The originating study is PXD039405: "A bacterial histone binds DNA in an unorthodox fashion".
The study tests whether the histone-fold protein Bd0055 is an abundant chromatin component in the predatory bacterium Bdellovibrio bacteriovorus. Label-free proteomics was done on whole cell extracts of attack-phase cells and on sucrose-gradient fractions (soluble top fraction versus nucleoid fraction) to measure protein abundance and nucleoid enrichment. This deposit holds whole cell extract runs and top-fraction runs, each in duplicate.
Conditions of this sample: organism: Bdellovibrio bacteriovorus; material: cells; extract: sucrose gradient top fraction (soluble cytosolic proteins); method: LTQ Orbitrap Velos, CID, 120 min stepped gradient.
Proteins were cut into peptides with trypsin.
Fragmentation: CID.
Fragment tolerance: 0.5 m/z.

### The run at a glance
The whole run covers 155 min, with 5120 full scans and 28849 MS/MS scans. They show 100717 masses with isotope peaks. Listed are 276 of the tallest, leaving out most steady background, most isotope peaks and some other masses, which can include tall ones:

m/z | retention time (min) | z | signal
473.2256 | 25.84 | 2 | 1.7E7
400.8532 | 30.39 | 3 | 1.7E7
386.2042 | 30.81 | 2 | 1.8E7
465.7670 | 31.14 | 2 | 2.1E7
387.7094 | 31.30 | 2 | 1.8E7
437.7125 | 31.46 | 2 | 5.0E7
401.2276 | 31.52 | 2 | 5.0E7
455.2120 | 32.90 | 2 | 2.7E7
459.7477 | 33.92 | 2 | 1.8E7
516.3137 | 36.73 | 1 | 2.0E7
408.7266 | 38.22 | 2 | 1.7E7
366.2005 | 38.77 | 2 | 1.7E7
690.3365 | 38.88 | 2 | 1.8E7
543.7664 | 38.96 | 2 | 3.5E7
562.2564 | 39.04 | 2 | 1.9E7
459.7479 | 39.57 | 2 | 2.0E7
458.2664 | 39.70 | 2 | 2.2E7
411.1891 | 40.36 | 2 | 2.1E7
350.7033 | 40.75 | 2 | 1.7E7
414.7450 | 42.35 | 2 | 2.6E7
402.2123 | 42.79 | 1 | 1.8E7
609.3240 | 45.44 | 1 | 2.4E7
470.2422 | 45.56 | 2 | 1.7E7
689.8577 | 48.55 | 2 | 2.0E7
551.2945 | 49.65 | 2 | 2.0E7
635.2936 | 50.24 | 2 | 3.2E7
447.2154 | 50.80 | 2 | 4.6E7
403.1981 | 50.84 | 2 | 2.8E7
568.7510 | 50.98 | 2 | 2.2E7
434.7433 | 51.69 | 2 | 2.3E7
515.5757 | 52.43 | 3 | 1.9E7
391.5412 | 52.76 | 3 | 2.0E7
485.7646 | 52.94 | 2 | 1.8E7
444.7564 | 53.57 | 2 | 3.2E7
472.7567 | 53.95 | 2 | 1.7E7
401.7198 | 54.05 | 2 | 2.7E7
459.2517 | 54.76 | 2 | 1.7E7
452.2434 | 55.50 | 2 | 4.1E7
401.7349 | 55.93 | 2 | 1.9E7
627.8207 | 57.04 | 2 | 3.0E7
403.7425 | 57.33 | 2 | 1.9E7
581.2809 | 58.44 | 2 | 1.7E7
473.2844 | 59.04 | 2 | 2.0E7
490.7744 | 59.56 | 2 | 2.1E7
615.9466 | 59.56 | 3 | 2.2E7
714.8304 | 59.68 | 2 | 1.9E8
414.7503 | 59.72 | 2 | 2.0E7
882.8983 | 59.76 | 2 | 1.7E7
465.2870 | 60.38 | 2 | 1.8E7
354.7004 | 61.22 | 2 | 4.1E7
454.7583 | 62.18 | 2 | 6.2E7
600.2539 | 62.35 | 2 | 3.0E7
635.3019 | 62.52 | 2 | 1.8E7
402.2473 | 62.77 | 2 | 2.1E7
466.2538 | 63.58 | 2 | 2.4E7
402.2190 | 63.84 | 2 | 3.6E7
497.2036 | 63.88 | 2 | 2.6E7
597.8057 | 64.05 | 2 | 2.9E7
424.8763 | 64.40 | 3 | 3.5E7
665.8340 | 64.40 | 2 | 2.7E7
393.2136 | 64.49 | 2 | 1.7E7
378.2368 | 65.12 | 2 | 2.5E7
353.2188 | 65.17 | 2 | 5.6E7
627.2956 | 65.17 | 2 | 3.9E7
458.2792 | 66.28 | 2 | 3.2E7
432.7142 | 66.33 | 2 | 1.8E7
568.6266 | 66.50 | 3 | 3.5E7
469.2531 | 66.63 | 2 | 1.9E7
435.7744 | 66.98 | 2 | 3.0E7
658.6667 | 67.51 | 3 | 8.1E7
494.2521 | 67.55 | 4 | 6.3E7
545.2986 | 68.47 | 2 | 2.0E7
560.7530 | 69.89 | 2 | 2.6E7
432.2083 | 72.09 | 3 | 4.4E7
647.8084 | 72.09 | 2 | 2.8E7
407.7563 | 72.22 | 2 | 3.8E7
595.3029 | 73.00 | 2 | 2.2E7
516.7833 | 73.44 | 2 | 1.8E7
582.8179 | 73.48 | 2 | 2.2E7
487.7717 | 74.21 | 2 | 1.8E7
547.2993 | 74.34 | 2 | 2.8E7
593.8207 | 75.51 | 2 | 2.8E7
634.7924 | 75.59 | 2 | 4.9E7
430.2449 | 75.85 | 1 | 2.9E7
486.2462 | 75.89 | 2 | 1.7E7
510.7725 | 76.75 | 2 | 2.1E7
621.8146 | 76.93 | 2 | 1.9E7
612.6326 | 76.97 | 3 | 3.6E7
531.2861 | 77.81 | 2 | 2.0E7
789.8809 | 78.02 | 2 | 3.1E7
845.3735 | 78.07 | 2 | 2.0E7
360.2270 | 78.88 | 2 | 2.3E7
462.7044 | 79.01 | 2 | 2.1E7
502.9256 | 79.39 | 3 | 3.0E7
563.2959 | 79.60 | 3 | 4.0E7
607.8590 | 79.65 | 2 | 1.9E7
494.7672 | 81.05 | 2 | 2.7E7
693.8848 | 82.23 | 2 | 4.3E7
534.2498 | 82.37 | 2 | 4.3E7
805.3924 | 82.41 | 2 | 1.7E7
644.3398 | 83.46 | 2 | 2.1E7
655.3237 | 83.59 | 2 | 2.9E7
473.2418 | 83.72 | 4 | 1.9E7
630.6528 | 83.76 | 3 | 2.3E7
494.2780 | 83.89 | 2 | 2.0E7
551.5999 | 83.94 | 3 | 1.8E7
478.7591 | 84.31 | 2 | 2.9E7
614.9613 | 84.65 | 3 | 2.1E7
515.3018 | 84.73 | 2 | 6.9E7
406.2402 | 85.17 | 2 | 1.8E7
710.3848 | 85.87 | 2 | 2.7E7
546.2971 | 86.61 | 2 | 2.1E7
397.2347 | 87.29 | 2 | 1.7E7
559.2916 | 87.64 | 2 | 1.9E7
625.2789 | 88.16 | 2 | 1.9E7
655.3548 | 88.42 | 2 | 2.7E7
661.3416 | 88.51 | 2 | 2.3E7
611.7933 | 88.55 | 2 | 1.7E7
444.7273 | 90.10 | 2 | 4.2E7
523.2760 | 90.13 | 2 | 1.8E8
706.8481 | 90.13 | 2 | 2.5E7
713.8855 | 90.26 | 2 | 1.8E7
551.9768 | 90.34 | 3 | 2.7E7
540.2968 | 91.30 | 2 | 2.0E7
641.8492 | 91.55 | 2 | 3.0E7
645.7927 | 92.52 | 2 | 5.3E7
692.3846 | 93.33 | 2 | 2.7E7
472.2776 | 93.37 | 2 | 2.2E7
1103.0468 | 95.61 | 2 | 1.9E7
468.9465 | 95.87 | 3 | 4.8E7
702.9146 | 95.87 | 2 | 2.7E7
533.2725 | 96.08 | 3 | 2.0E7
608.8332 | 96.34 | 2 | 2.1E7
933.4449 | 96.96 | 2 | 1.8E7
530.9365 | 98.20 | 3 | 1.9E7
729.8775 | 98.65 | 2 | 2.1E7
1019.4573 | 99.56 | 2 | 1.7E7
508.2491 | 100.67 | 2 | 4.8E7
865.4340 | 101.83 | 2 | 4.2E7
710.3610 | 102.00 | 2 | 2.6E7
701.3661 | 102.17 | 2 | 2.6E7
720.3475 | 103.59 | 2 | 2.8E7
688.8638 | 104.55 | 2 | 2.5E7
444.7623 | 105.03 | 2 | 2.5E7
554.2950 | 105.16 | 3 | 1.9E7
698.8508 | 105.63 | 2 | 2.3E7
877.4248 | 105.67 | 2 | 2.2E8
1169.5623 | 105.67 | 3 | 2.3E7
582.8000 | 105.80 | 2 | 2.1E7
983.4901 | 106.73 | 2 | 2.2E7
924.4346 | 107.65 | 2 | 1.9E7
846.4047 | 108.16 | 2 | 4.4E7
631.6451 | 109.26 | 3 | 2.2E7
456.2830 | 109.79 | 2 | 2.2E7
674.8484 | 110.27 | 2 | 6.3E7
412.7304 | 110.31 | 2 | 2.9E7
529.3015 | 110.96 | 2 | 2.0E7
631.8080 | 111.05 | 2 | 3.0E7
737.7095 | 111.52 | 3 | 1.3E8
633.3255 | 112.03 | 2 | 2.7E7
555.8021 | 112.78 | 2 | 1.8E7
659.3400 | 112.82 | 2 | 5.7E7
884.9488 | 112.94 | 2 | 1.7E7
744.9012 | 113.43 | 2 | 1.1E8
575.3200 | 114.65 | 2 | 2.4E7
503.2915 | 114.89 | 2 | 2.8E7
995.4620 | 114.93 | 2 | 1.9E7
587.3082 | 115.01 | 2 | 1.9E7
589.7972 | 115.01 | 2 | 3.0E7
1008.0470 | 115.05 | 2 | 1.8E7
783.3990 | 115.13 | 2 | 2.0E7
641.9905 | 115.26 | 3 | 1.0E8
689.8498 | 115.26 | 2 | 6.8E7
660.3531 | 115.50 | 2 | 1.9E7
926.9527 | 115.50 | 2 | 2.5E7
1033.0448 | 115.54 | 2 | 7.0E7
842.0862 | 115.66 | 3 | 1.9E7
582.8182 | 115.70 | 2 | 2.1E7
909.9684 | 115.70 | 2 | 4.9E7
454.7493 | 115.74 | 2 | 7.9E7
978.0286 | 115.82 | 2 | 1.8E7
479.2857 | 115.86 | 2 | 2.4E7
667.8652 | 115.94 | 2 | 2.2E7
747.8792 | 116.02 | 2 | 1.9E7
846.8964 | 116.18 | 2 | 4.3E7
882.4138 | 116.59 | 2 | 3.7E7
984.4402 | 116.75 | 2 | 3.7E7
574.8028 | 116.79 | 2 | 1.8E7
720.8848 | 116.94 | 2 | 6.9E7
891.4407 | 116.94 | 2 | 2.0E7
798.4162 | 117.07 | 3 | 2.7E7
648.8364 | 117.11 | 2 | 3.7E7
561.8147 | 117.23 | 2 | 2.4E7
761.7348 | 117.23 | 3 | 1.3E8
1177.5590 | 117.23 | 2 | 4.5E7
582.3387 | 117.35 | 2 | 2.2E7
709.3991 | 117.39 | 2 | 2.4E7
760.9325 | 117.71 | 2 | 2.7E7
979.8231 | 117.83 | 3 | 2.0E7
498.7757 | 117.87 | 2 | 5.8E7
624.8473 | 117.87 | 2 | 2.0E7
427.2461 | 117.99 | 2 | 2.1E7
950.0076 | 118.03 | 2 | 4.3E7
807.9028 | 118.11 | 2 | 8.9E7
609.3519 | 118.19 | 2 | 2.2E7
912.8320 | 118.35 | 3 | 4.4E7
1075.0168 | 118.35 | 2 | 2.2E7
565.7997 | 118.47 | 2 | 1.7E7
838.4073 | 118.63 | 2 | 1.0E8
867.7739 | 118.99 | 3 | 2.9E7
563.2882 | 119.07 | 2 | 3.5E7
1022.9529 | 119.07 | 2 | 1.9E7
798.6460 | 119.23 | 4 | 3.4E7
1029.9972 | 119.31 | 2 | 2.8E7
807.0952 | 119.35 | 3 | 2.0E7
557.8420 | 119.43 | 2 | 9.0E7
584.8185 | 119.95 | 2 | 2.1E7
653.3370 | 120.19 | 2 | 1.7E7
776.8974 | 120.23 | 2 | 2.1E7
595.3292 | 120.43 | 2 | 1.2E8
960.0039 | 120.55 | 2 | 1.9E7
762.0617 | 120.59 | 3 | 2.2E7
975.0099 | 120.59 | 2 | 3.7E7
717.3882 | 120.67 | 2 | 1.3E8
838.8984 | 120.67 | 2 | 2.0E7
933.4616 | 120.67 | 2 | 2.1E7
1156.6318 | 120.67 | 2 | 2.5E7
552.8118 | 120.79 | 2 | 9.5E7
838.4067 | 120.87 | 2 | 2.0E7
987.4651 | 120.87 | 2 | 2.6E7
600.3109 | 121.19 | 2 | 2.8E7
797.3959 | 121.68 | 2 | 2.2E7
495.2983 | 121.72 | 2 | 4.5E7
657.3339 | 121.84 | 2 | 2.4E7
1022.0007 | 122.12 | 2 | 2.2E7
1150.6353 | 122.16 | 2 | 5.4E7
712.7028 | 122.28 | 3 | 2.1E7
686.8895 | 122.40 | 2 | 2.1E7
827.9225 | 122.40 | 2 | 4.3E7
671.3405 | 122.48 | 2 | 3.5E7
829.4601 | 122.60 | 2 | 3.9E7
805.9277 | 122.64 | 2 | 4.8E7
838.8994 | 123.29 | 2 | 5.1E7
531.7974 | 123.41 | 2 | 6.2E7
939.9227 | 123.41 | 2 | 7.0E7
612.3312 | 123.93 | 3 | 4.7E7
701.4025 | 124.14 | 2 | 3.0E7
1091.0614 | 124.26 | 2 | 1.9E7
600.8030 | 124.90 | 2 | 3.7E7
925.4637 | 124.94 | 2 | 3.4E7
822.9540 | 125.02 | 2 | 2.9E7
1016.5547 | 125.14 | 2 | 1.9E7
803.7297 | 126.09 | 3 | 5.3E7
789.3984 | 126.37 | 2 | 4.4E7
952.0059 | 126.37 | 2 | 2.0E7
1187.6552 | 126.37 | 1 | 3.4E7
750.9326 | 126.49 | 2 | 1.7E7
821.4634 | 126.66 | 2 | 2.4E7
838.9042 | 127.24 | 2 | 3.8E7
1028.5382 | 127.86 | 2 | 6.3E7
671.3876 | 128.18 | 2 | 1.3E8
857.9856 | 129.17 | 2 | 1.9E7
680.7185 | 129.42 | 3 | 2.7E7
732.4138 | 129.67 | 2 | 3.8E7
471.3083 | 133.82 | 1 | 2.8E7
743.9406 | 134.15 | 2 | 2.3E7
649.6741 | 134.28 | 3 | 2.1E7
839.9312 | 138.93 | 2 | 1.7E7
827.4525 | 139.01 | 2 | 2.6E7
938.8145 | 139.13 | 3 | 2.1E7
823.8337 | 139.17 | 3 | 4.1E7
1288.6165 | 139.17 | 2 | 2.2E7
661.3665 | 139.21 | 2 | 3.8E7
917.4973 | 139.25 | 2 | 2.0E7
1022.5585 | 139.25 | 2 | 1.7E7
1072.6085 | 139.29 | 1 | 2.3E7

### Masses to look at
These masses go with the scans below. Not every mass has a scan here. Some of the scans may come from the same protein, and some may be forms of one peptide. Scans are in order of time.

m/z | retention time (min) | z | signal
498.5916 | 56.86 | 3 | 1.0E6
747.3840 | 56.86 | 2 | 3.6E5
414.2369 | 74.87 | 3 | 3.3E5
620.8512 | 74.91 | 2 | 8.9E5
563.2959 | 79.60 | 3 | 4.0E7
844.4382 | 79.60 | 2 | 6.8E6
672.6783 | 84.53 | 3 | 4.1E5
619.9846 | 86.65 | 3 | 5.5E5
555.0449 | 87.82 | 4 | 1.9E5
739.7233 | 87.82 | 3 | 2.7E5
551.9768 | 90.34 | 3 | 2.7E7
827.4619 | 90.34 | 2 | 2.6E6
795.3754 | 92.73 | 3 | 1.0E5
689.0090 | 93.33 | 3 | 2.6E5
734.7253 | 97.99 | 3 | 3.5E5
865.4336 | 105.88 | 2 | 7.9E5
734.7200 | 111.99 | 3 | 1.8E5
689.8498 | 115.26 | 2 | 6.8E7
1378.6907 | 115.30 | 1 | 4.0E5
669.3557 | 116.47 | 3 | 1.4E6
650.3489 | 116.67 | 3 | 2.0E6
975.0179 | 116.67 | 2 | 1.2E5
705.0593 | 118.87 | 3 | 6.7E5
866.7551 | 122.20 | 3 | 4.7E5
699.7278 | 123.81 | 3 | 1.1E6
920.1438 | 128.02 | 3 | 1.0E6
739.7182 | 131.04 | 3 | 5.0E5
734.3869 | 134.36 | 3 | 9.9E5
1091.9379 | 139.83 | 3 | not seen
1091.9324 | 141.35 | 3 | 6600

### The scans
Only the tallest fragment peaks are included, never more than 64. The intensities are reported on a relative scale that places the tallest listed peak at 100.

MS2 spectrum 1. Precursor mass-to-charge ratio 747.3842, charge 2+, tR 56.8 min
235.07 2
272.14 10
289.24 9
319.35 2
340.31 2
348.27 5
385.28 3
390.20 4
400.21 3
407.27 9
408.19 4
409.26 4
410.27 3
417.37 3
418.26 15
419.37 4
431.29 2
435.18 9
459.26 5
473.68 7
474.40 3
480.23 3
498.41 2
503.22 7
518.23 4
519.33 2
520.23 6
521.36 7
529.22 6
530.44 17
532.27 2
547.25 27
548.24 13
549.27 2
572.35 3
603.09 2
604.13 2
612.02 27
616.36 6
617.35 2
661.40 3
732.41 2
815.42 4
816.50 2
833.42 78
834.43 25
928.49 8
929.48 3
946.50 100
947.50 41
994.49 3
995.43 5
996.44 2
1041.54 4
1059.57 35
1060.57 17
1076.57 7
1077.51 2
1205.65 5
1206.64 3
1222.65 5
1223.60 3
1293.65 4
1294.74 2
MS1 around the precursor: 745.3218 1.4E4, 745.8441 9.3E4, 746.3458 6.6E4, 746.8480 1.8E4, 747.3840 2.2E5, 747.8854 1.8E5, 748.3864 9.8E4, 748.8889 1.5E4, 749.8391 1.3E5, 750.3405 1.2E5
Proposed peptide: AEAYILTK[+57.0215]EEGGR [probable, 90%]
Source protein: Elongation factor Tu (tuf, Q6MJ00)
Assigned peaks: b3 at 272.14, y3 at 289.24, y4-18 at 400.21, a4 at 407.27, y4 at 418.26, y4 iso1 at 419.37, b4 at 435.18, a5 at 520.23, y5-18 at 529.22, y5 at 547.25, b5 at 548.24, b5 iso1 at 549.27, y10^2 at 612.02, b6 at 661.40, y6 at 732.41, y7-18 at 815.42, y7-18 iso1 at 816.50, y7 at 833.42, y7 iso1 at 834.43, y8-18 at 928.49, y8 at 946.50, y9-18 at 1041.54, y9 at 1059.57, y9 iso1 at 1060.57, b9 at 1076.57, b9 iso1 at 1077.51, y10 at 1222.65, y10 iso1 at 1223.60, y11 at 1293.65, y11 iso1 at 1294.74

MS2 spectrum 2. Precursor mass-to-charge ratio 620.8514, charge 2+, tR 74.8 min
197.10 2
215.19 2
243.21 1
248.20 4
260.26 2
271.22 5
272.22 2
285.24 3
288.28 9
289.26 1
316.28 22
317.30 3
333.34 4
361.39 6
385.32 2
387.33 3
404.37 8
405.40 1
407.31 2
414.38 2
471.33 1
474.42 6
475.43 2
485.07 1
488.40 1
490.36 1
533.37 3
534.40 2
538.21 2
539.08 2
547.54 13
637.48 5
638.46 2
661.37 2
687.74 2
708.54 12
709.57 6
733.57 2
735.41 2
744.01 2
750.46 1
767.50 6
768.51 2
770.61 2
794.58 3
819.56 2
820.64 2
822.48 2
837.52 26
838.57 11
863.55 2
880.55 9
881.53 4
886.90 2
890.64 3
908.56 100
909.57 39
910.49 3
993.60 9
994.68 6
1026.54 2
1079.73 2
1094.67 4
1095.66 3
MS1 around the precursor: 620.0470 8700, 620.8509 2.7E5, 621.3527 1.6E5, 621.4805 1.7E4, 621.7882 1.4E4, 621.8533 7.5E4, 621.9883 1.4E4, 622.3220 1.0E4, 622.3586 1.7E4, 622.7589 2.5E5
Proposed peptide: FK[+57.0215]AEAYILTK [likely, 75%]; else other [unlikely, 25%]
Source protein: Elongation factor Tu (tuf, Q6MJ00), if the peptide is right
Assigned peaks: y2 at 248.20, b2-17 at 316.28, b2 at 333.34, y3 at 361.39, b3-17 at 387.33, b3 at 404.37, b3 iso1 at 405.40, y4 at 474.42, y4 iso1 at 475.43, b4 at 533.37, y9^2 at 547.54, y5 at 637.48, y5 iso1 at 638.46, y6 at 708.54, y6 iso1 at 709.57, b6 at 767.50, b6 iso1 at 768.51, y7 at 837.52, y7 iso1 at 838.57, b7 at 880.55, b7 iso1 at 881.53, y8-18 at 890.64, y8 at 908.56, y8 iso1 at 909.57, b8 at 993.60, b8 iso1 at 994.68, b9 at 1094.67, b9 iso1 at 1095.66

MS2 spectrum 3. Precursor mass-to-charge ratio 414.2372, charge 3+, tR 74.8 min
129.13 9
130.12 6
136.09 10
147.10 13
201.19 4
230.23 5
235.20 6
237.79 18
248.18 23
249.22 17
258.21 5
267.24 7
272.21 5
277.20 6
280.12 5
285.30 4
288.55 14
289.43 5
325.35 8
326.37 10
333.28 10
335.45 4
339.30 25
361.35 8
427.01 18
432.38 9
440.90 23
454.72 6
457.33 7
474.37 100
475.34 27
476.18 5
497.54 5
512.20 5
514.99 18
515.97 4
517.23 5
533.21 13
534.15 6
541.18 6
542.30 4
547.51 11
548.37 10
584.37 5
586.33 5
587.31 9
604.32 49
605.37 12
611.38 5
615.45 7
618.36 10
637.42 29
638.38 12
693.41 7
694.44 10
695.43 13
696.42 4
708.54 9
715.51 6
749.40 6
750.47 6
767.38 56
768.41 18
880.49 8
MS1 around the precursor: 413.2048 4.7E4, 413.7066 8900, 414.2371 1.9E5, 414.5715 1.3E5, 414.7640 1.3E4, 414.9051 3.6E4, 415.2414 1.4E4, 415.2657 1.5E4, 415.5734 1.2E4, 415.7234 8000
Proposed peptide: FK[+57.0215]AEAYILTK [likely, 70%]; else other [unlikely, 30%]
Source protein: Elongation factor Tu (tuf, Q6MJ00), if the peptide is right
Assigned peaks: y1-18 at 129.13, Imm-Y at 136.09, y1 at 147.10, y2-18 at 230.23, y4^2 at 237.79, y2 at 248.18, b4^2 at 267.24, b2 at 333.28, y3 at 361.35, b7^2 at 440.90, y8^2 at 454.72, y4-17 at 457.33, y4 at 474.37, y4 iso1 at 475.34, b4 at 533.21, b4 iso1 at 534.15, y9^2 at 547.51, b5-18 at 586.33, b5-17 at 587.31, b5 at 604.32, b5 iso1 at 605.37, y5 at 637.42, y5 iso1 at 638.38, y6 at 708.54, b6-18 at 749.40, b6 at 767.38, b6 iso1 at 768.41, b7 at 880.49

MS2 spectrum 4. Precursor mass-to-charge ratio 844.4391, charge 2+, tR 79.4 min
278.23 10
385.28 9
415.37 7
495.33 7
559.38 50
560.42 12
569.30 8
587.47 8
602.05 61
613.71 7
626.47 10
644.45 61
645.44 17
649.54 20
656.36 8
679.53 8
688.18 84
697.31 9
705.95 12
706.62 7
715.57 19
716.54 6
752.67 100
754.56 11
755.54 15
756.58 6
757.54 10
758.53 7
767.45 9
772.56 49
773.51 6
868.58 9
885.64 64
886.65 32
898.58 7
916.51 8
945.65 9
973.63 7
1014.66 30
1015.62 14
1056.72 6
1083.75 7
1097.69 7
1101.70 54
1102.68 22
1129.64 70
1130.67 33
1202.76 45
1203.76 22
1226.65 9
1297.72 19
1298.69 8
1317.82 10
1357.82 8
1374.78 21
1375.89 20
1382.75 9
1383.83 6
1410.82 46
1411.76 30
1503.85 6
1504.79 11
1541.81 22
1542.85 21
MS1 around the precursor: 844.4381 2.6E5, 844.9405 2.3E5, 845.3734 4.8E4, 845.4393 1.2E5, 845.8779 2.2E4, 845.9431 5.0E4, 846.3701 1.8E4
Proposed peptide: ALEGDTSEIGRPAIMK [confident, 99%]
Source protein: Elongation factor Tu (tuf, Q6MJ00)
Assigned peaks: y2 at 278.23, y5 at 559.38, y5 iso1 at 560.42, b6-18 at 569.30, b6 at 587.47, y11^2 at 602.05, b13^2 at 649.54, b7-18 at 656.36, y13^2 at 688.18, b14^2 at 705.95, y6 at 715.57, y6 iso1 at 716.54, y14^2 at 752.67, y7-18 at 754.56, y7-17 at 755.54, y7-17 iso1 at 756.58, y7 at 772.56, y7 iso1 at 773.51, y8-17 at 868.58, y8 at 885.64, y8 iso1 at 886.65, b9-18 at 898.58, b9 at 916.51, b10 at 973.63, y9 at 1014.66, y9 iso1 at 1015.62, y10-18 at 1083.75, y10 at 1101.70, y10 iso1 at 1102.68, b11 at 1129.64, b11 iso1 at 1130.67, y11 at 1202.76, y11 iso1 at 1203.76, b12 at 1226.65, b13 at 1297.72, b13 iso1 at 1298.69, y12 at 1317.82, y13-17 at 1357.82, y13 at 1374.78, y13 iso1 at 1375.89, b14 at 1410.82, b14 iso1 at 1411.76, y14 at 1503.85, b15 at 1541.81, b15 iso1 at 1542.85

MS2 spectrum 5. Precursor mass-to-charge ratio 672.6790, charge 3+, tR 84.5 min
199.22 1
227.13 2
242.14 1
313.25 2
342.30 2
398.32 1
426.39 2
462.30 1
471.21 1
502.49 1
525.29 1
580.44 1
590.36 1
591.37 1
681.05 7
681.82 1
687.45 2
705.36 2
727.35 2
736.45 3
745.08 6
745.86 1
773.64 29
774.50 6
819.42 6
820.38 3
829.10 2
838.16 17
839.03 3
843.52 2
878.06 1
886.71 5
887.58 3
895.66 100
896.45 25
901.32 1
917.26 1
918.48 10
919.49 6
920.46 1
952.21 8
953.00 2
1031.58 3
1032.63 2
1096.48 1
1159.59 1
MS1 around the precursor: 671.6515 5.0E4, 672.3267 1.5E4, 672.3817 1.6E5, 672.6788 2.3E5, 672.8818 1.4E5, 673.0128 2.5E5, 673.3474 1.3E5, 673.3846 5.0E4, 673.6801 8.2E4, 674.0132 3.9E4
Proposed peptide: LLDEGQAGDNC[+57.0215]GVLLRGTK [confident, 99%]
Source protein: Elongation factor Tu (tuf, Q6MJ00)
Assigned peaks: y13^2 at 681.05, y6 at 687.45, b7 at 727.35, y14^2 at 745.08, y15^2 at 773.64, y16-18^2 at 829.10, y16^2 at 838.16, y8 at 843.52, y17^2 at 895.66, y18^2 at 952.21

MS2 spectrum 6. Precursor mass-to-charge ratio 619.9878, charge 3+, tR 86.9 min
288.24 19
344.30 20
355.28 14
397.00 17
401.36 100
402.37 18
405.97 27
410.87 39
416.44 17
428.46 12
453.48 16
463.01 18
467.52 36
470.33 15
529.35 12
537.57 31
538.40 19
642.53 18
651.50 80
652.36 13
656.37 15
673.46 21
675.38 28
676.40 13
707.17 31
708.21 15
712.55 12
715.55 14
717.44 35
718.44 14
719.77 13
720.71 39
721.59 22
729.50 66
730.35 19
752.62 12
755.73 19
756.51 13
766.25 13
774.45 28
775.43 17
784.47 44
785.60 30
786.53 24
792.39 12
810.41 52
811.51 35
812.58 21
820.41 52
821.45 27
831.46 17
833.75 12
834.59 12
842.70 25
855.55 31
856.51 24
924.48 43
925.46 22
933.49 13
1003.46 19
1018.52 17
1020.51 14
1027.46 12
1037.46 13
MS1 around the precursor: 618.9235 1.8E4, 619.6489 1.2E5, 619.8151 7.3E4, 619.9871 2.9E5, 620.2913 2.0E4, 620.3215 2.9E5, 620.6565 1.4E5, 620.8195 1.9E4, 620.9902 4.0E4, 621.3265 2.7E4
Proposed peptide: KLLDEGQAGDNC[+57.0215]GVLLR [confident, 99%]
Source protein: Elongation factor Tu (tuf, Q6MJ00)
Assigned peaks: y2 at 288.24, b3 at 355.28, y3 at 401.36, y3 iso1 at 402.37, y7^2 at 416.44, b8^2 at 428.46, b4 at 470.33, b12-18^2 at 642.53, b12^2 at 651.50, b6 at 656.37, y6 at 717.44, y6 iso1 at 718.44, b14^2 at 729.50, y14^2 at 752.62, b7 at 784.47, y7 at 831.46, b16^2 at 842.70, b8 at 855.55, y9 at 1003.46, b10 at 1027.46

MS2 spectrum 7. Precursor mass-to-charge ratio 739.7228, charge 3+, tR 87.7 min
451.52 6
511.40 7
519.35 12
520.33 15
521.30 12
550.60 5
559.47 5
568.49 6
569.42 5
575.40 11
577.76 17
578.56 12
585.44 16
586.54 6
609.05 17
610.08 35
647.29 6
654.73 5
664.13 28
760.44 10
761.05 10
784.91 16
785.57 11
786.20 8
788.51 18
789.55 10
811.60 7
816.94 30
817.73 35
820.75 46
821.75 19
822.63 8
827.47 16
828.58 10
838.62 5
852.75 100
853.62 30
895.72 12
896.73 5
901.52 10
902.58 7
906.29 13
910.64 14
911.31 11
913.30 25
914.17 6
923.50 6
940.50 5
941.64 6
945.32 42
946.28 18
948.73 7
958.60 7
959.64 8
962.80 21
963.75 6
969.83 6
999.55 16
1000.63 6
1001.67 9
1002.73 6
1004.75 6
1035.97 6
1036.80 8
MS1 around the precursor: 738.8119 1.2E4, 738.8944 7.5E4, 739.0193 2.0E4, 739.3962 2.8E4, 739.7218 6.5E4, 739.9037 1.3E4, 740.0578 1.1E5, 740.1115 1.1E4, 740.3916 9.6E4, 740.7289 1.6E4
Proposed peptide: GSALK[+57.0215]ALEGDTSEIGRPAIM[+15.9949]K [probable, 90%]
Source protein: Elongation factor Tu (tuf, Q6MJ00)
Assigned peaks: y10^2 at 559.47, y5 at 575.40, b6 or b12-18^2 at 585.44, y11^2 at 610.08, y14^2 at 760.44, y7 at 788.51, y7 iso1 at 789.55, y15^2 at 816.94, b8 at 827.47, b8 iso1 at 828.58, y16^2 at 852.75, y8 at 901.52, y8 iso1 at 902.58, b18^2 at 906.29, y17^2 at 945.32, b19^2 at 962.80, b10 at 999.55, b10 iso1 at 1000.63, y18^2 at 1001.67

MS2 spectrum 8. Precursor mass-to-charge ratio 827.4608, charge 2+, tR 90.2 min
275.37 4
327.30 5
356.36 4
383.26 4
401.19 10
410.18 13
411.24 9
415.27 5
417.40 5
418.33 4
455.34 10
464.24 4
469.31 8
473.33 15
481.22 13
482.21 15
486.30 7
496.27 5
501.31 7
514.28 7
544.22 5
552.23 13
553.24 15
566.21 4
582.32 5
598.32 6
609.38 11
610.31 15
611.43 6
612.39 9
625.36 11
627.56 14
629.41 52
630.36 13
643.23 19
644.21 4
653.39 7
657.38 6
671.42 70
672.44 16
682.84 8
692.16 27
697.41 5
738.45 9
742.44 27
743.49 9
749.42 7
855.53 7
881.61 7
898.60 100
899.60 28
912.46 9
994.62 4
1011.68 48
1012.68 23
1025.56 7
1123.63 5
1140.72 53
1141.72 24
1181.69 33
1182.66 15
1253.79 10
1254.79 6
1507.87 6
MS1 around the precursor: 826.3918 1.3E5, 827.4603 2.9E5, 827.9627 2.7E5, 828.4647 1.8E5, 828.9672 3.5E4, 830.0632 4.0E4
Proposed peptide: VGDEIEIVGIRPTQK [confident, 99%]
Source protein: Elongation factor Tu (tuf, Q6MJ00)
Assigned peaks: y2 at 275.37, b4-18 at 383.26, b4 at 401.19, y4-18 at 455.34, y4 at 473.33, a5 at 486.30, b5-18 at 496.27, b5 at 514.28, y5-17 at 612.39, b6-18 at 625.36, y11^2 at 627.56, y5 at 629.41, y5 iso1 at 630.36, b6 at 643.23, b6 iso1 at 644.21, y12^2 at 692.16, b7-18 at 738.45, y6 at 742.44, y6 iso1 at 743.49, y13^2 at 749.42, b8 at 855.53, y8-17 at 881.61, y8 at 898.60, y8 iso1 at 899.60, b9 at 912.46, y9-17 at 994.62, y9 at 1011.68, y9 iso1 at 1012.68, b10 at 1025.56, y10-17 at 1123.63, y10 at 1140.72, y10 iso1 at 1141.72, b11 at 1181.69, b11 iso1 at 1182.66, y11 at 1253.79, y11 iso1 at 1254.79, b14 at 1507.87

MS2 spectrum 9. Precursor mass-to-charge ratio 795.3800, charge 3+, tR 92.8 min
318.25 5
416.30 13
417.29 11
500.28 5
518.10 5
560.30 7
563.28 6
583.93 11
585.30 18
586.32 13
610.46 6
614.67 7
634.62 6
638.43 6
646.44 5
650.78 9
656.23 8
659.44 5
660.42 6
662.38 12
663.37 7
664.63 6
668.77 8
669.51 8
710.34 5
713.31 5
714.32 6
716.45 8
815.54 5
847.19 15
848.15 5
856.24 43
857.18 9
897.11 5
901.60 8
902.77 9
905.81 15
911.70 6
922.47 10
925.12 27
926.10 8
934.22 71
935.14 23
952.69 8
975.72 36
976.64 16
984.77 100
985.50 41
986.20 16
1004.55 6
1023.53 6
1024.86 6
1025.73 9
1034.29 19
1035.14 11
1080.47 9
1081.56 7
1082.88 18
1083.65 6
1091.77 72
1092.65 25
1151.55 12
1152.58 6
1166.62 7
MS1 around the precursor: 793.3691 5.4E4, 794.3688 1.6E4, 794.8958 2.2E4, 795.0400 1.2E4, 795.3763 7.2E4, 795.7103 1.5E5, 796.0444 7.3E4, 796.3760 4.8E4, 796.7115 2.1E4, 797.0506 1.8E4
Proposed peptide: TTDVTGVC[+57.0215]TLK[+57.0215]AGTEMVM[+15.9949]PGDK [likely, 65%]; else TTDVTGVC[+57.0215]TLK[+57.0215]AGTEM[+15.9949]VMPGDK [unlikely, 5%]; else other [unlikely, 30%]
Positional isomers that this scan does not fully resolve.
Source protein: Elongation factor Tu (tuf, Q6MJ00), if the peptide is right
Assigned peaks, taking the likeliest candidate: b3 at 318.25, y4 at 416.30, b5-18 at 500.28, y5 at 563.28, a7 at 646.44, y6 at 662.38, y6 iso1 at 663.37, y13-18^2 at 716.45, y15-18^2 at 847.19, y15^2 at 856.24, y16^2 at 905.81, b17^2 at 911.70, y8 at 922.47, y17-18^2 at 925.12, y17^2 at 934.22, y18^2 at 984.77, y9 at 1023.53, y19^2 at 1034.29, y10 at 1080.47, y10 iso1 at 1081.56, y20^2 at 1091.77, y11 at 1151.55, y11 iso1 at 1152.58

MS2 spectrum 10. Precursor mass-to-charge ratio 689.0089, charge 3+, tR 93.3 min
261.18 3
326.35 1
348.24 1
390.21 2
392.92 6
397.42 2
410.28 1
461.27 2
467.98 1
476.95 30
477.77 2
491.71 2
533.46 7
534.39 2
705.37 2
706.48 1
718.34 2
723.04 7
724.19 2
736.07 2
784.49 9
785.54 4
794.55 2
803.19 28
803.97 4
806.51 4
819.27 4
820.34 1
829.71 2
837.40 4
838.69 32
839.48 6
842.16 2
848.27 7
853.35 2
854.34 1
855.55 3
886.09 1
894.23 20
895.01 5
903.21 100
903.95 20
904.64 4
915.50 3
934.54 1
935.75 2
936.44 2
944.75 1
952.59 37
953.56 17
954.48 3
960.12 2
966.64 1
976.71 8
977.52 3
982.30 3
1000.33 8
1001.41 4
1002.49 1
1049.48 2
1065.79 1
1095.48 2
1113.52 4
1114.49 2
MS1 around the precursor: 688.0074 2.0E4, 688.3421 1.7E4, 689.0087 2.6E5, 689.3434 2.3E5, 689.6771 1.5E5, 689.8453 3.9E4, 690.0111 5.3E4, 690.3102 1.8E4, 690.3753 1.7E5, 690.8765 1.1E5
Proposed peptide: LM[+15.9949]EAC[+57.0215]DTYIPAPVRAVDK [confident, 99%]
Source protein: Elongation factor Tu (tuf, Q6MJ00)
Assigned peaks: b2 at 261.18, b3 at 390.21, y7^2 at 392.92, b4 at 461.27, y9^2 at 476.95, y10^2 at 533.46, y13^2 at 723.04, y7 at 784.49, y7 iso1 at 785.54, y14^2 at 803.19, b7-18 at 819.27, b7-18 iso1 at 820.34, b7 at 837.40, y15^2 at 838.69, y8 at 855.55, y16-18^2 or b16-17^2 at 894.23, y16^2 at 903.21, y9 at 952.59, y9 iso1 at 953.56, y17^2 at 976.71, b8-18 at 982.30, b8 at 1000.33, b8 iso1 at 1001.41, b9 at 1113.52, b9 iso1 at 1114.49

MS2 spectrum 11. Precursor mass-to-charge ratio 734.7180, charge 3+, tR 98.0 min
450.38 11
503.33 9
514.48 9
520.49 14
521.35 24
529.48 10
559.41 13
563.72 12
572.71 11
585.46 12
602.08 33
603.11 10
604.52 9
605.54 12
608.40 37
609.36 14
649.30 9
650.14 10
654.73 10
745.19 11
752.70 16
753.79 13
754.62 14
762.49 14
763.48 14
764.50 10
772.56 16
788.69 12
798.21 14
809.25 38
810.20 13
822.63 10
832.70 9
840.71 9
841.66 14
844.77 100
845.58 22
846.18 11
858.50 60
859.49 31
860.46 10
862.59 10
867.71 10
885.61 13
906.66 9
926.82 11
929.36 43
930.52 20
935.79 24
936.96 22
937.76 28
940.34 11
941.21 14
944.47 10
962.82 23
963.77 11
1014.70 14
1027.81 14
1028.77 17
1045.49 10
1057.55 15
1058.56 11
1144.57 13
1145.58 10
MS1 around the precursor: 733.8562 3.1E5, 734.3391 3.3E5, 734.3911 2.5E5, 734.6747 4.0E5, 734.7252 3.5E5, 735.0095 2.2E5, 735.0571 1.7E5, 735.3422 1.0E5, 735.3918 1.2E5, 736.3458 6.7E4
Relative to scan 7, the neutral mass is about 15.01 Da lighter. The peaks in common include scan 7's b18^2. Moved by the same mass, divided by the ion's charge: scan 7's y11^2 to 602.08, y14^2 to 752.70, y15^2 to 809.25, y16^2 to 844.77, y17^2 to 937.76.
Proposed peptide: GSALK[+58.0055]ALEGDTSEIGRPAIMK [likely, 70%]; else other [unlikely, 30%]
Source protein: Elongation factor Tu (tuf, Q6MJ00), if the peptide is right
Assigned peaks: y5 at 559.41, y11^2 at 602.08, y14^2 at 752.70, y7 at 772.56, y15^2 at 809.25, b16^2 at 822.63, y16^2 at 844.77, y8 or b9 at 885.61, b18^2 at 906.66, y17^2 at 937.76, y9 at 1014.70, b20^2 at 1028.77

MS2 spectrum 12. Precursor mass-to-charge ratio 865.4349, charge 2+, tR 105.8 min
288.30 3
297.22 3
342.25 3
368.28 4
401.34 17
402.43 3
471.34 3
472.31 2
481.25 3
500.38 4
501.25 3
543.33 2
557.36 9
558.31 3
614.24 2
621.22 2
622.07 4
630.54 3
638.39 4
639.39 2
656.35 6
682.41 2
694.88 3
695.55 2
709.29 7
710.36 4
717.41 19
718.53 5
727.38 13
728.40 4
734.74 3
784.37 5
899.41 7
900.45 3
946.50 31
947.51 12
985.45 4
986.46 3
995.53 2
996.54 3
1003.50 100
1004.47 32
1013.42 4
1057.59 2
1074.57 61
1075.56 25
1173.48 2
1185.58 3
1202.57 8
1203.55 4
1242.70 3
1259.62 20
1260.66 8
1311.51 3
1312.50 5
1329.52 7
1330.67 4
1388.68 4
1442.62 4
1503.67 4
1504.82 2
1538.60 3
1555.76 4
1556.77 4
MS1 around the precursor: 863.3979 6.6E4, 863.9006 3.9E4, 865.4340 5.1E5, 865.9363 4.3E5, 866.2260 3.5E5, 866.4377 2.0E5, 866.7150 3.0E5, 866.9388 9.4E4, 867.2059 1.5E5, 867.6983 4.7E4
Relative to scan 6, the neutral mass is about 128.09 Da lighter. Shared peaks include scan 6's y2, y3, y6 and y9. Shifted by that mass: that scan's b4 to 342.25 (b3 here), b7 to 656.35 (b6 here), b8 to 727.38 (b7 here), b10 to 899.41 (b9 here).
Proposed peptide: LLDEGQAGDNC[+57.0215]GVLLR [confident, 99%]
Source protein: Elongation factor Tu (tuf, Q6MJ00)
Assigned peaks: y2 at 288.30, b3 at 342.25, y3 at 401.34, y3 iso1 at 402.43, b4 at 471.34, y4 at 500.38, y5 at 557.36, y5 iso1 at 558.31, b6-18 at 638.39, b6 at 656.35, y13^2 at 694.88, b7-18 at 709.29, y6 at 717.41, y6 iso1 at 718.53, b7 at 727.38, b7 iso1 at 728.40, b8 at 784.37, b9 at 899.41, b9 iso1 at 900.45, y8 at 946.50, y8 iso1 at 947.51, b10-18 at 995.53, b10-17 at 996.54, y9 at 1003.50, y9 iso1 at 1004.47, b10 at 1013.42, y10-17 at 1057.59, y10 at 1074.57, y10 iso1 at 1075.56, b11 at 1173.48, y11-17 at 1185.58, y11 at 1202.57, y11 iso1 at 1203.55, y12 at 1259.62, y12 iso1 at 1260.66, b13-18 at 1311.51, b13-17 at 1312.50, b13 at 1329.52, b13 iso1 at 1330.67, y13 at 1388.68, b14 at 1442.62, y14 at 1503.67, y14 iso1 at 1504.82, b15 at 1555.76, b15 iso1 at 1556.77

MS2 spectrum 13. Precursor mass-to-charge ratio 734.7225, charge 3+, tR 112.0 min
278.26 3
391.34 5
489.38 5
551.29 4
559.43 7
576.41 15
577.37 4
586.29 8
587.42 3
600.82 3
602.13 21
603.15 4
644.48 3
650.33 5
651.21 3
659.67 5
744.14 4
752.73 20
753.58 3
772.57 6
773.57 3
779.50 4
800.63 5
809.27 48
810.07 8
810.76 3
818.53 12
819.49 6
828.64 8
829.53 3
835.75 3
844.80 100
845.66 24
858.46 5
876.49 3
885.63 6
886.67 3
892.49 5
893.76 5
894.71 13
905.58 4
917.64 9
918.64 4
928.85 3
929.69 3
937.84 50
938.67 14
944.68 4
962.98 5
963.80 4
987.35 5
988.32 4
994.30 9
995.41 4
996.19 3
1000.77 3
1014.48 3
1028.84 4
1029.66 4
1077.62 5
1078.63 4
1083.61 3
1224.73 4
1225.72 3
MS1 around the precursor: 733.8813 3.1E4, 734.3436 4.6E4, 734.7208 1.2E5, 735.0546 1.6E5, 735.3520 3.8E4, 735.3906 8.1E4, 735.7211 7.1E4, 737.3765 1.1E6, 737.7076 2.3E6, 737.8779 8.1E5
Against scan 7, this peptide measures about 15.00 Da lighter. Moved by the same mass, divided by the ion's charge: that scan's y11^2 to 602.13, y14^2 to 752.73, y15^2 to 809.27, y16^2 to 844.80, y17^2 to 937.84.
Proposed peptide: GSALK[+58.0055]ALEGDTSEIGRPAIMK [likely, 75%]; else other [unlikely, 25%]
Source protein: Elongation factor Tu (tuf, Q6MJ00), if the peptide is right
Assigned peaks: y2 at 278.26, y3 at 391.34, y5 at 559.43, y11^2 at 602.13, y14^2 at 752.73, y7 at 772.57, y7 iso1 at 773.57, y15^2 at 809.27, b8 at 828.64, b8 iso1 at 829.53, y16^2 at 844.80, y17^2 at 937.84, y18^2 at 994.30

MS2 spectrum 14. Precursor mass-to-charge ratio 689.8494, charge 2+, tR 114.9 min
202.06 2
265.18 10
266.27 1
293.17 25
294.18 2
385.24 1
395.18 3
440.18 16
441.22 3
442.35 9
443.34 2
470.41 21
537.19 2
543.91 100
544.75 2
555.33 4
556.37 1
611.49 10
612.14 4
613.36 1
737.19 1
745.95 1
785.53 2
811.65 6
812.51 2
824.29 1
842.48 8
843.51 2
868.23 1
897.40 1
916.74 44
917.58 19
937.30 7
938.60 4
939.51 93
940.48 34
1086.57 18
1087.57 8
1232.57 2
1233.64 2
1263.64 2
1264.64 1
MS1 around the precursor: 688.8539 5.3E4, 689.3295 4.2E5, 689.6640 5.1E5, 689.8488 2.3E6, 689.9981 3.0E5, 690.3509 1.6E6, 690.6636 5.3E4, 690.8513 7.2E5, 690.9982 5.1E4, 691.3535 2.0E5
Proposed peptide: YEFPGDDIPVVK [confident, 99%]
Source protein: Elongation factor Tu (tuf, Q6MJ00)
Assigned peaks: a2 at 265.18, b2 at 293.17, b3 at 440.18, b3 iso1 at 441.22, y4 at 442.35, y4 iso1 at 443.34, y9^2 at 470.41, b4 at 537.19, y10^2 at 543.91, y5 at 555.33, y5 iso1 at 556.37, y7 at 785.53, b7 at 824.29, y8 at 842.48, y8 iso1 at 843.51, b8 at 937.30, y9 at 939.51, y9 iso1 at 940.48, y10 at 1086.57, y10 iso1 at 1087.57, b11 at 1232.57, b11 iso1 at 1233.64

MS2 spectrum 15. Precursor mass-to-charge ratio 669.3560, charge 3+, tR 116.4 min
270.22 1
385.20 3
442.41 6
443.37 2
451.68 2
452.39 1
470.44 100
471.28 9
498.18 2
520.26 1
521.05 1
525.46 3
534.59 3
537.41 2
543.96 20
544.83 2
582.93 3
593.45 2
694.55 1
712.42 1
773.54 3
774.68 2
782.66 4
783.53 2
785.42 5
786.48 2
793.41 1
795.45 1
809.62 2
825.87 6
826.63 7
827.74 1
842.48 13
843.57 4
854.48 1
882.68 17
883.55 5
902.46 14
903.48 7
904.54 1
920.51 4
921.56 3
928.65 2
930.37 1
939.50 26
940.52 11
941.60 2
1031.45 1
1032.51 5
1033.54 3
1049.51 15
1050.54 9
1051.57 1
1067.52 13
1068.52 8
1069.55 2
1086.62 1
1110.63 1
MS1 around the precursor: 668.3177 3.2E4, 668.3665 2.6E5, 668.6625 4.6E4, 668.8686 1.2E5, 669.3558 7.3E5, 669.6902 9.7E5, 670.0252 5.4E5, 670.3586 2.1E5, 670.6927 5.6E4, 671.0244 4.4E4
Against scan 14, the neutral mass is about 627.36 Da heavier. Recurring here: that scan's y4, y7, y8, y9, y9^2, y10 and y10^2. Shifted by that mass: that scan's b2 to 920.51 (b7 here), b3 to 1067.52 (b8 here).
Proposed peptide: ELLSK[+57.0215]YEFPGDDIPVVK [likely, 70%]; else other [unlikely, 30%]
Source protein: Elongation factor Tu (tuf, Q6MJ00), if the peptide is right
Assigned peaks: y4 at 442.41, y4 iso1 at 443.37, y9^2 at 470.44, b8-18^2 at 525.46, y10^2 at 543.96, y7 at 785.42, y7 iso1 at 786.48, y14^2 at 825.87, y8 at 842.48, y8 iso1 at 843.57, y15^2 at 882.68, b7-18 at 902.46, b7 at 920.51, b7 iso1 at 921.56, y9 at 939.50, y9 iso1 at 940.52, b8-18 at 1049.51, b8-18 iso1 at 1050.54, b8 at 1067.52, b8 iso1 at 1068.52, y10 at 1086.62

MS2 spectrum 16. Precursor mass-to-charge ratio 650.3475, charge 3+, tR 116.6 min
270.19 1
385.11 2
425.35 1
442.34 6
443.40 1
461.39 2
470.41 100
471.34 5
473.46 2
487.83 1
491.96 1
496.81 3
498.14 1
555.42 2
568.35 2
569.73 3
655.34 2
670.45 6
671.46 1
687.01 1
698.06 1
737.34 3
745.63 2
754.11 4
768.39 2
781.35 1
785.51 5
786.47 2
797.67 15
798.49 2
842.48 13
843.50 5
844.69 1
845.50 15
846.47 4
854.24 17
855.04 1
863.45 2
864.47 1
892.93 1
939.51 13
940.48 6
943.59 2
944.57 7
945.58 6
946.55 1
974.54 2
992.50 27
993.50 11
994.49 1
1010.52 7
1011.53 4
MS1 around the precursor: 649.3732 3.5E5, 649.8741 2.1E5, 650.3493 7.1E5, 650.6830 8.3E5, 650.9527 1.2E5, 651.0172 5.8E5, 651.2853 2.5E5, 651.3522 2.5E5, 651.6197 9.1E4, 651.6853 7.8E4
Against scan 14, the neutral mass is about 570.34 Da heavier. Shared peaks include scan 14's y4, y7, y8, y9 and y9^2. Shifted by that mass: that scan's b3 to 1010.52 (b8 here).
Proposed peptide: ELLSKYEFPGDDIPVVK [confident, 99%]
Source protein: Elongation factor Tu (tuf, Q6MJ00)
Assigned peaks: y4 at 442.34, y4 iso1 at 443.40, y9^2 at 470.41, b8-18^2 at 496.81, y6 at 670.45, y6 iso1 at 671.46, y13^2 at 754.11, y7 at 785.51, y7 iso1 at 786.47, y14^2 at 797.67, y8 at 842.48, y15^2 at 854.24, y9 at 939.51, y9 iso1 at 940.48, b8-18 at 992.50, b8-18 iso1 at 993.50, b8 at 1010.52, b8 iso1 at 1011.53

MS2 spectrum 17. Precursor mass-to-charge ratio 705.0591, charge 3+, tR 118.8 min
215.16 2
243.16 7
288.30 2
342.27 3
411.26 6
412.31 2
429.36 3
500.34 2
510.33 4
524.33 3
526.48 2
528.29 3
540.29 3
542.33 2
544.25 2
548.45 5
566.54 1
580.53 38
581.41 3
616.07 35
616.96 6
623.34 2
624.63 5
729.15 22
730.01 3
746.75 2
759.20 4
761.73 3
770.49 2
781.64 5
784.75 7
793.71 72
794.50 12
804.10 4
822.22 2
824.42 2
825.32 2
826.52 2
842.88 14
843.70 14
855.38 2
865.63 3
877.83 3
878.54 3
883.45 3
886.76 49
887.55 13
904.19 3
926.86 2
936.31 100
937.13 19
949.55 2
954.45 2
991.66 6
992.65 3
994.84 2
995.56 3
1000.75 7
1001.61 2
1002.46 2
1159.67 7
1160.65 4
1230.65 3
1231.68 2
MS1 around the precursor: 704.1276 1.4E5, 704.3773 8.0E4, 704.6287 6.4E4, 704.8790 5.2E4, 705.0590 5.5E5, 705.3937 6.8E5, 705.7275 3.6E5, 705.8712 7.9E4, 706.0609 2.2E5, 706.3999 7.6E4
Proposed peptide: IEVSVELIAPIAM[+15.9949]EK[+57.0215]ELR [possible, 60%]; else IEVSVELIAPIAM[+15.9949]E[+57.0215]KELR [unlikely, 5%]; else other [unlikely, 35%]
Positional isomers that this scan does not fully resolve.
Source protein: Elongation factor Tu (tuf, Q6MJ00), if the peptide is right
Assigned peaks, taking the likeliest candidate: b2 at 243.16, b3 at 342.27, b4 at 429.36, b5-18 at 510.33, b5 at 528.29, y9^2 at 580.53, y10^2 at 616.07, y12^2 at 729.15, b7 at 770.49, y13^2 at 793.71, y14^2 at 842.88, y6 at 878.54, b8 at 883.45, y15^2 at 886.76, y16^2 at 936.31, b9 at 954.45, y17^2 at 1000.75, y9 at 1159.67, y9 iso1 at 1160.65, y10 at 1230.65, y10 iso1 at 1231.68

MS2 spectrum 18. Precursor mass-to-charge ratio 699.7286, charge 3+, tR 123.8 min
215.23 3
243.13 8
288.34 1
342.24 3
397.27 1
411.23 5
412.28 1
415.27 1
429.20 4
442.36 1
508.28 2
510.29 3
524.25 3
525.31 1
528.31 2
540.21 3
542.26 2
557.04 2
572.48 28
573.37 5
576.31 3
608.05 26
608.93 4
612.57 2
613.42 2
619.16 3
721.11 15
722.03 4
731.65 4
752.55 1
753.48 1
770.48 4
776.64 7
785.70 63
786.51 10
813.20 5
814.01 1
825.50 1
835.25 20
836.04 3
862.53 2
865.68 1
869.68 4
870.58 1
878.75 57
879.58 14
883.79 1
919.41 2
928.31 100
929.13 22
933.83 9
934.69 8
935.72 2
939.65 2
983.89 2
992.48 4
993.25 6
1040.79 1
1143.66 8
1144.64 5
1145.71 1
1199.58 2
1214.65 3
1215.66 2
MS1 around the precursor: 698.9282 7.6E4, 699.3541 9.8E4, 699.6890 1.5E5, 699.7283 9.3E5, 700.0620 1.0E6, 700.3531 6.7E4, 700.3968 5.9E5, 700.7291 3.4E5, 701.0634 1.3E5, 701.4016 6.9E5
Proposed peptide: IEVSVELIAPIAMEK[+57.0215]ELR [likely, 65%]; else IEVSVELIAPIAME[+57.0215]KELR [unlikely, 5%]; else other [unlikely, 30%]
Positional isomers that this scan does not fully resolve.
Source protein: Elongation factor Tu (tuf, Q6MJ00), if the peptide is right
Assigned peaks, taking the likeliest candidate: b2 at 243.13, b3 at 342.24, b4-18 at 411.23, b4-18 iso1 at 412.28, b4 at 429.20, b5-18 at 510.29, b5 at 528.31, y9^2 at 572.48, y10^2 at 608.05, y12^2 at 721.11, b7 at 770.48, y13-18^2 at 776.64, y13^2 at 785.70, y14^2 at 835.25, y6 at 862.53, y15-18^2 at 869.68, y15^2 at 878.75, y16^2 at 928.31, y7 at 933.83, y17^2 at 992.48, y9 at 1143.66, y9 iso1 at 1144.64, y10 at 1214.65, y10 iso1 at 1215.66

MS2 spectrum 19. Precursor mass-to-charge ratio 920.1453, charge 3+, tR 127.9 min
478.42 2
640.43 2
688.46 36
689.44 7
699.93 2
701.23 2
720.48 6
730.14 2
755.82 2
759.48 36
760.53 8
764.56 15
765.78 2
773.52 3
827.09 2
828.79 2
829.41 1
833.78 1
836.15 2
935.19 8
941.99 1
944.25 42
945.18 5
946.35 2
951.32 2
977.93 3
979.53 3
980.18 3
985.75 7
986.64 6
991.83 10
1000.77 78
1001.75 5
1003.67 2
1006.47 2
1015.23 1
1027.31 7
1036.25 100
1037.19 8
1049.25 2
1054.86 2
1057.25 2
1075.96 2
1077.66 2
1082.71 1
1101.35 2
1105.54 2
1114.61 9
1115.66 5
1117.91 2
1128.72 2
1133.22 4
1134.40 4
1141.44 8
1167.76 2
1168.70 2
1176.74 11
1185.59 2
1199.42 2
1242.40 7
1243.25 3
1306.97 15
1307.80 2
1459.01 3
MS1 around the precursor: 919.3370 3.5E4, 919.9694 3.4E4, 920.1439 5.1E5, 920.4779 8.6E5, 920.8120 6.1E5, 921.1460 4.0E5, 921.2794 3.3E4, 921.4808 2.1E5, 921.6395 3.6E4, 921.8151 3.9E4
Proposed peptide: AGTEMVMPGDKIEVSVELIAPIAMEK [confident, 99%]
Source protein: Elongation factor Tu (tuf, Q6MJ00)
Assigned peaks: y6 at 688.46, y6 iso1 at 689.44, b7 at 720.48, y7 at 759.48, y7 iso1 at 760.53, b15-18^2 at 764.56, b15^2 at 773.52, b18-18^2 at 935.19, b18^2 at 944.25, y9 at 985.75, y9 iso1 at 986.64, b19-18^2 at 991.83, b19^2 at 1000.77, b20^2 at 1036.25, y10 at 1114.61, y10 iso1 at 1115.66, b22^2 at 1141.44, b23^2 at 1176.74, b24^2 at 1242.40, b25^2 or y24-18^2 at 1306.97

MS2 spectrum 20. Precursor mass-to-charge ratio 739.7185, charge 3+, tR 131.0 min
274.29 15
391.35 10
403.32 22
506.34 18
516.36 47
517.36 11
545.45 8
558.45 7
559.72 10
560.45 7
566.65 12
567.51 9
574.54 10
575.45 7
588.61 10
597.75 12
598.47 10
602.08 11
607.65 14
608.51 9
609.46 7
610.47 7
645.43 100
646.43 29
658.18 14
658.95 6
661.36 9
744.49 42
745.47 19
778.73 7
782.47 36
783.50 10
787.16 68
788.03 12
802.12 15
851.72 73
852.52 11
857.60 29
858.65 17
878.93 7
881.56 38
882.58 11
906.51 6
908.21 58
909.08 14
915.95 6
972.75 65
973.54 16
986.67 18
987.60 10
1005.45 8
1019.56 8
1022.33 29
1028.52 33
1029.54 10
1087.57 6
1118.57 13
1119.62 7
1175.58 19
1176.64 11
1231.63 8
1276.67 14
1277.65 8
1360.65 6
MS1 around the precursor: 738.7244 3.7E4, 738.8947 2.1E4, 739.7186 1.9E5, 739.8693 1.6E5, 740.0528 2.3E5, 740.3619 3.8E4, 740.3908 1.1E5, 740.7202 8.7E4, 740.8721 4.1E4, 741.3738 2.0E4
Proposed peptide: VDM[+15.9949]VDDK[+57.0215]ELLELVELEVR [possible, 55%]; else VDM[+15.9949]VDD[+57.0215]KELLELVELEVR [unlikely, 5%]; else other [possible, 40%]
Positional isomers that this scan does not fully resolve.
Source protein: Elongation factor Tu (tuf, Q6MJ00), if the peptide is right
Assigned peaks, taking the likeliest candidate: y2 at 274.29, y3 at 403.32, y4 at 516.36, y4 iso1 at 517.36, b5-18 at 558.45, b9^2 at 559.72, y5 at 645.43, y5 iso1 at 646.43, y6 at 744.49, y6 iso1 at 745.47, b13^2 at 787.16, b14^2 at 851.72, y7 at 857.60, y7 iso1 at 858.65, y14^2 at 878.93, b15^2 at 908.21, b16^2 at 972.75, y8 at 986.67, y8 iso1 at 987.60, b8 at 1005.45, b17^2 at 1022.33, b9 at 1118.57, b9 iso1 at 1119.62, b10 at 1231.63, b11 at 1360.65

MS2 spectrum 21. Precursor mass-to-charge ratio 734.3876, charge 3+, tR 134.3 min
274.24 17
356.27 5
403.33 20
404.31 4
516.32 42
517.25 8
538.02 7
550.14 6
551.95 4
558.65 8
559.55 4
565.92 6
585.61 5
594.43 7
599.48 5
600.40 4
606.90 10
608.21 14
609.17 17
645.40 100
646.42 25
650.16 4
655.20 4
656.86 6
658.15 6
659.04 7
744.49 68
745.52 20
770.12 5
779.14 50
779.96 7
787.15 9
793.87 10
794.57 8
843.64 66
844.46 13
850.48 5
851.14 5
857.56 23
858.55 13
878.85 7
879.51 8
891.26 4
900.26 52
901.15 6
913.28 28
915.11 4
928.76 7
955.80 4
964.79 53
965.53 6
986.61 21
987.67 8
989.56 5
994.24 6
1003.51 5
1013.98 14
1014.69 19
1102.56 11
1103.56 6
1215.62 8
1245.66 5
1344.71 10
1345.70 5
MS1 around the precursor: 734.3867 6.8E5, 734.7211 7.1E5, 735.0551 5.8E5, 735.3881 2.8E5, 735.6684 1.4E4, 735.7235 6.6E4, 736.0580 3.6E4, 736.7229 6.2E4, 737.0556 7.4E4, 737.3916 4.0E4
Proposed peptide: VDMVDDK[+57.0215]ELLELVELEVR [possible, 55%]; else VD[+57.0215]MVDDKELLELVELEVR [unlikely, 5%]; else other [possible, 40%]
Positional isomers that this scan does not fully resolve.
Source protein: Elongation factor Tu (tuf, Q6MJ00), if the peptide is right
Assigned peaks, taking the likeliest candidate: y2 at 274.24, y3 at 403.33, y3 iso1 at 404.31, y4 at 516.32, y4 iso1 at 517.25, b9^2 at 551.95, b10-18^2 at 599.48, y10^2 at 606.90, b10^2 at 608.21, y5 at 645.40, y5 iso1 at 646.42, y6 at 744.49, y6 iso1 at 745.52, b13^2 at 779.14, b14^2 at 843.64, y7 at 857.56, y7 iso1 at 858.55, b15^2 at 900.26, y15^2 at 928.76, b16^2 at 964.79, y8 at 986.61, y8 iso1 at 987.67, b8 at 989.56, y16^2 at 994.24, b17^2 at 1013.98, b9 at 1102.56, b9 iso1 at 1103.56, b10 at 1215.62, b11 at 1344.71, b11 iso1 at 1345.70

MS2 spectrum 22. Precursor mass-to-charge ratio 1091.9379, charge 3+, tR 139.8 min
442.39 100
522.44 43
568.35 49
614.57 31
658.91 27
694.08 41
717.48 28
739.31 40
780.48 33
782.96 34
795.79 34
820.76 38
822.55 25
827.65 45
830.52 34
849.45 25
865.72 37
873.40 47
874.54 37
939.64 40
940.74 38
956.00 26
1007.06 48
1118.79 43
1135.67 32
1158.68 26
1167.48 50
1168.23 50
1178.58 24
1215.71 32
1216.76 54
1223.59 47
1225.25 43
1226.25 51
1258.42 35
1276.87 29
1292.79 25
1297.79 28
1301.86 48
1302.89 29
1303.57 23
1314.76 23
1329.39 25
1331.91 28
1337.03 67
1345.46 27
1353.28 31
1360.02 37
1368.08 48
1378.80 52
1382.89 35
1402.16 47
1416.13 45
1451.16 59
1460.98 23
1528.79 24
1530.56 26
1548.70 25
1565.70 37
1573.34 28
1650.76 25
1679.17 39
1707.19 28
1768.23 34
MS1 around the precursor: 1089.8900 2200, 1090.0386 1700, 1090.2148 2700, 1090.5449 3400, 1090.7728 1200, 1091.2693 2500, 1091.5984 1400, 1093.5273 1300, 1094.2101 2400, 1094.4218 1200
Proposed peptide: ELLELVELEVRELLSKYEFPGDDIPVVK at M+2 [possible, 40%]; else other [possible, 60%]
Source protein: Elongation factor Tu (tuf, Q6MJ00), if the peptide is right
Assigned peaks: y4 at 442.39, y9 or b8 at 939.64, y20^2 or b19^2 at 1167.48, y11 at 1215.71, y21^2 at 1223.59, b22-18^2 at 1292.79, b22^2 at 1301.86, y12 at 1378.80, b24^2 at 1416.13, b14 at 1679.17, y15 at 1707.19

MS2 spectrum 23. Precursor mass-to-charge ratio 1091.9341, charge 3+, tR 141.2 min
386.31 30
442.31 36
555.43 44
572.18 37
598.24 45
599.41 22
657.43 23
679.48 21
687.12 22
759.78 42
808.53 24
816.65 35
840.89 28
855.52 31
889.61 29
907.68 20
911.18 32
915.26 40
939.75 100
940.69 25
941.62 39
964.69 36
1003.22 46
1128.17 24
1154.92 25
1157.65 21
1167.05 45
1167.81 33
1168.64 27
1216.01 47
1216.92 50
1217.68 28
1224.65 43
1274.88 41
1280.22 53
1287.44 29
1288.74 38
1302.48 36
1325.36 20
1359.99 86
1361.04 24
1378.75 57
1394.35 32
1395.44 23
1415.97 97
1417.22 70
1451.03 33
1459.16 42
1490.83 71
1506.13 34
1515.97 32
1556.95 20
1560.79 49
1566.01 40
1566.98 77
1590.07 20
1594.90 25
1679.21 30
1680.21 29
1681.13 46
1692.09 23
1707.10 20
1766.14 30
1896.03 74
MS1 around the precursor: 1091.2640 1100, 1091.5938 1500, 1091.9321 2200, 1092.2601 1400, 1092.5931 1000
Proposed peptide: ELLELVELEVRELLSKYEFPGDDIPVVK at M+2 [probable, 90%]
Source protein: Elongation factor Tu (tuf, Q6MJ00)
Assigned peaks: y4 at 442.31, y5 at 555.43, b6-18 at 679.48, b7-18 at 808.53, y9 or b8 at 939.75, y20^2 or b19^2 at 1167.05, b20^2 at 1216.01, y12 at 1378.75, y24^2 at 1394.35, b24^2 at 1415.97, y25^2 at 1459.16, b13 at 1566.01, b14 at 1679.21, b14 iso1 at 1680.21, y15 at 1707.10, b15 at 1766.14

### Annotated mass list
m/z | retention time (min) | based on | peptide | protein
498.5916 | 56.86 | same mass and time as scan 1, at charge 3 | AEAYILTK[+57.0215]EEGGR | tuf
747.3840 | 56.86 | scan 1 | AEAYILTK[+57.0215]EEGGR | tuf
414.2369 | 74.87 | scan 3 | FK[+57.0215]AEAYILTK (uncertain) | tuf, if the peptide is right
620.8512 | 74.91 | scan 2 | FK[+57.0215]AEAYILTK (uncertain) | tuf, if the peptide is right
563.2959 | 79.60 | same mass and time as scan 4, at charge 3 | ALEGDTSEIGRPAIMK | tuf
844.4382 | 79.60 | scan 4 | ALEGDTSEIGRPAIMK | tuf
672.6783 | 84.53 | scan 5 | LLDEGQAGDNC[+57.0215]GVLLRGTK | tuf
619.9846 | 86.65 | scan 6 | KLLDEGQAGDNC[+57.0215]GVLLR | tuf
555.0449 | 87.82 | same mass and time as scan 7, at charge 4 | GSALK[+57.0215]ALEGDTSEIGRPAIM[+15.9949]K | tuf
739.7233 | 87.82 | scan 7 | GSALK[+57.0215]ALEGDTSEIGRPAIM[+15.9949]K | tuf
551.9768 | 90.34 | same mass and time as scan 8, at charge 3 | VGDEIEIVGIRPTQK | tuf
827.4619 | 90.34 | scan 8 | VGDEIEIVGIRPTQK | tuf
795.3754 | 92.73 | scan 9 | TTDVTGVC[+57.0215]TLK[+57.0215]AGTEMVM[+15.9949]PGDK (uncertain) | tuf, if the peptide is right
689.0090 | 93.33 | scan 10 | LM[+15.9949]EAC[+57.0215]DTYIPAPVRAVDK | tuf
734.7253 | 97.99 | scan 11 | GSALK[+58.0055]ALEGDTSEIGRPAIMK (uncertain) | tuf, if the peptide is right
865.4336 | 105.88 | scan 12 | LLDEGQAGDNC[+57.0215]GVLLR | tuf
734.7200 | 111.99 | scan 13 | GSALK[+58.0055]ALEGDTSEIGRPAIMK (uncertain) | tuf, if the peptide is right
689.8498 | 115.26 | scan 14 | YEFPGDDIPVVK | tuf
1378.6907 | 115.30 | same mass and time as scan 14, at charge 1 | YEFPGDDIPVVK | tuf
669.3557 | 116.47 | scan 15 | ELLSK[+57.0215]YEFPGDDIPVVK (uncertain) | tuf, if the peptide is right
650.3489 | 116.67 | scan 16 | ELLSKYEFPGDDIPVVK | tuf
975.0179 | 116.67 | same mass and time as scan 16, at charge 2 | ELLSKYEFPGDDIPVVK | tuf
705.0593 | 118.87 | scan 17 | IEVSVELIAPIAM[+15.9949]EK[+57.0215]ELR (uncertain) | tuf, if the peptide is right
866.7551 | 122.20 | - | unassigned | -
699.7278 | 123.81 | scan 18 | IEVSVELIAPIAMEK[+57.0215]ELR (uncertain) | tuf, if the peptide is right
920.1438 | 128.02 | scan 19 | AGTEMVMPGDKIEVSVELIAPIAMEK | tuf
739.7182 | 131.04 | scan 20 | VDM[+15.9949]VDDK[+57.0215]ELLELVELEVR (uncertain) | tuf, if the peptide is right
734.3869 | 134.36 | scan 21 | VDMVDDK[+57.0215]ELLELVELEVR (uncertain) | tuf, if the peptide is right
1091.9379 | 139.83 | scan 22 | ELLELVELEVRELLSKYEFPGDDIPVVK at M+2 (only a guess) | tuf, if the peptide is right
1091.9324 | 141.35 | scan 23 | ELLELVELEVRELLSKYEFPGDDIPVVK at M+2 | tuf

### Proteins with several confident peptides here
- Scans 1, 4, 5, 6, 7, 8, 10, 12, 14, 16, 19 and 23: 12 peptides of Elongation factor Tu (tuf, Q6MJ00). These scans cover residues 145-211, 241-255, 266-285, 309-321 and 348-373 of its 396 residues. Scans 2, 3, 9, 11, 13, 15, 17, 18, 20, 21 and 22 may belong here too.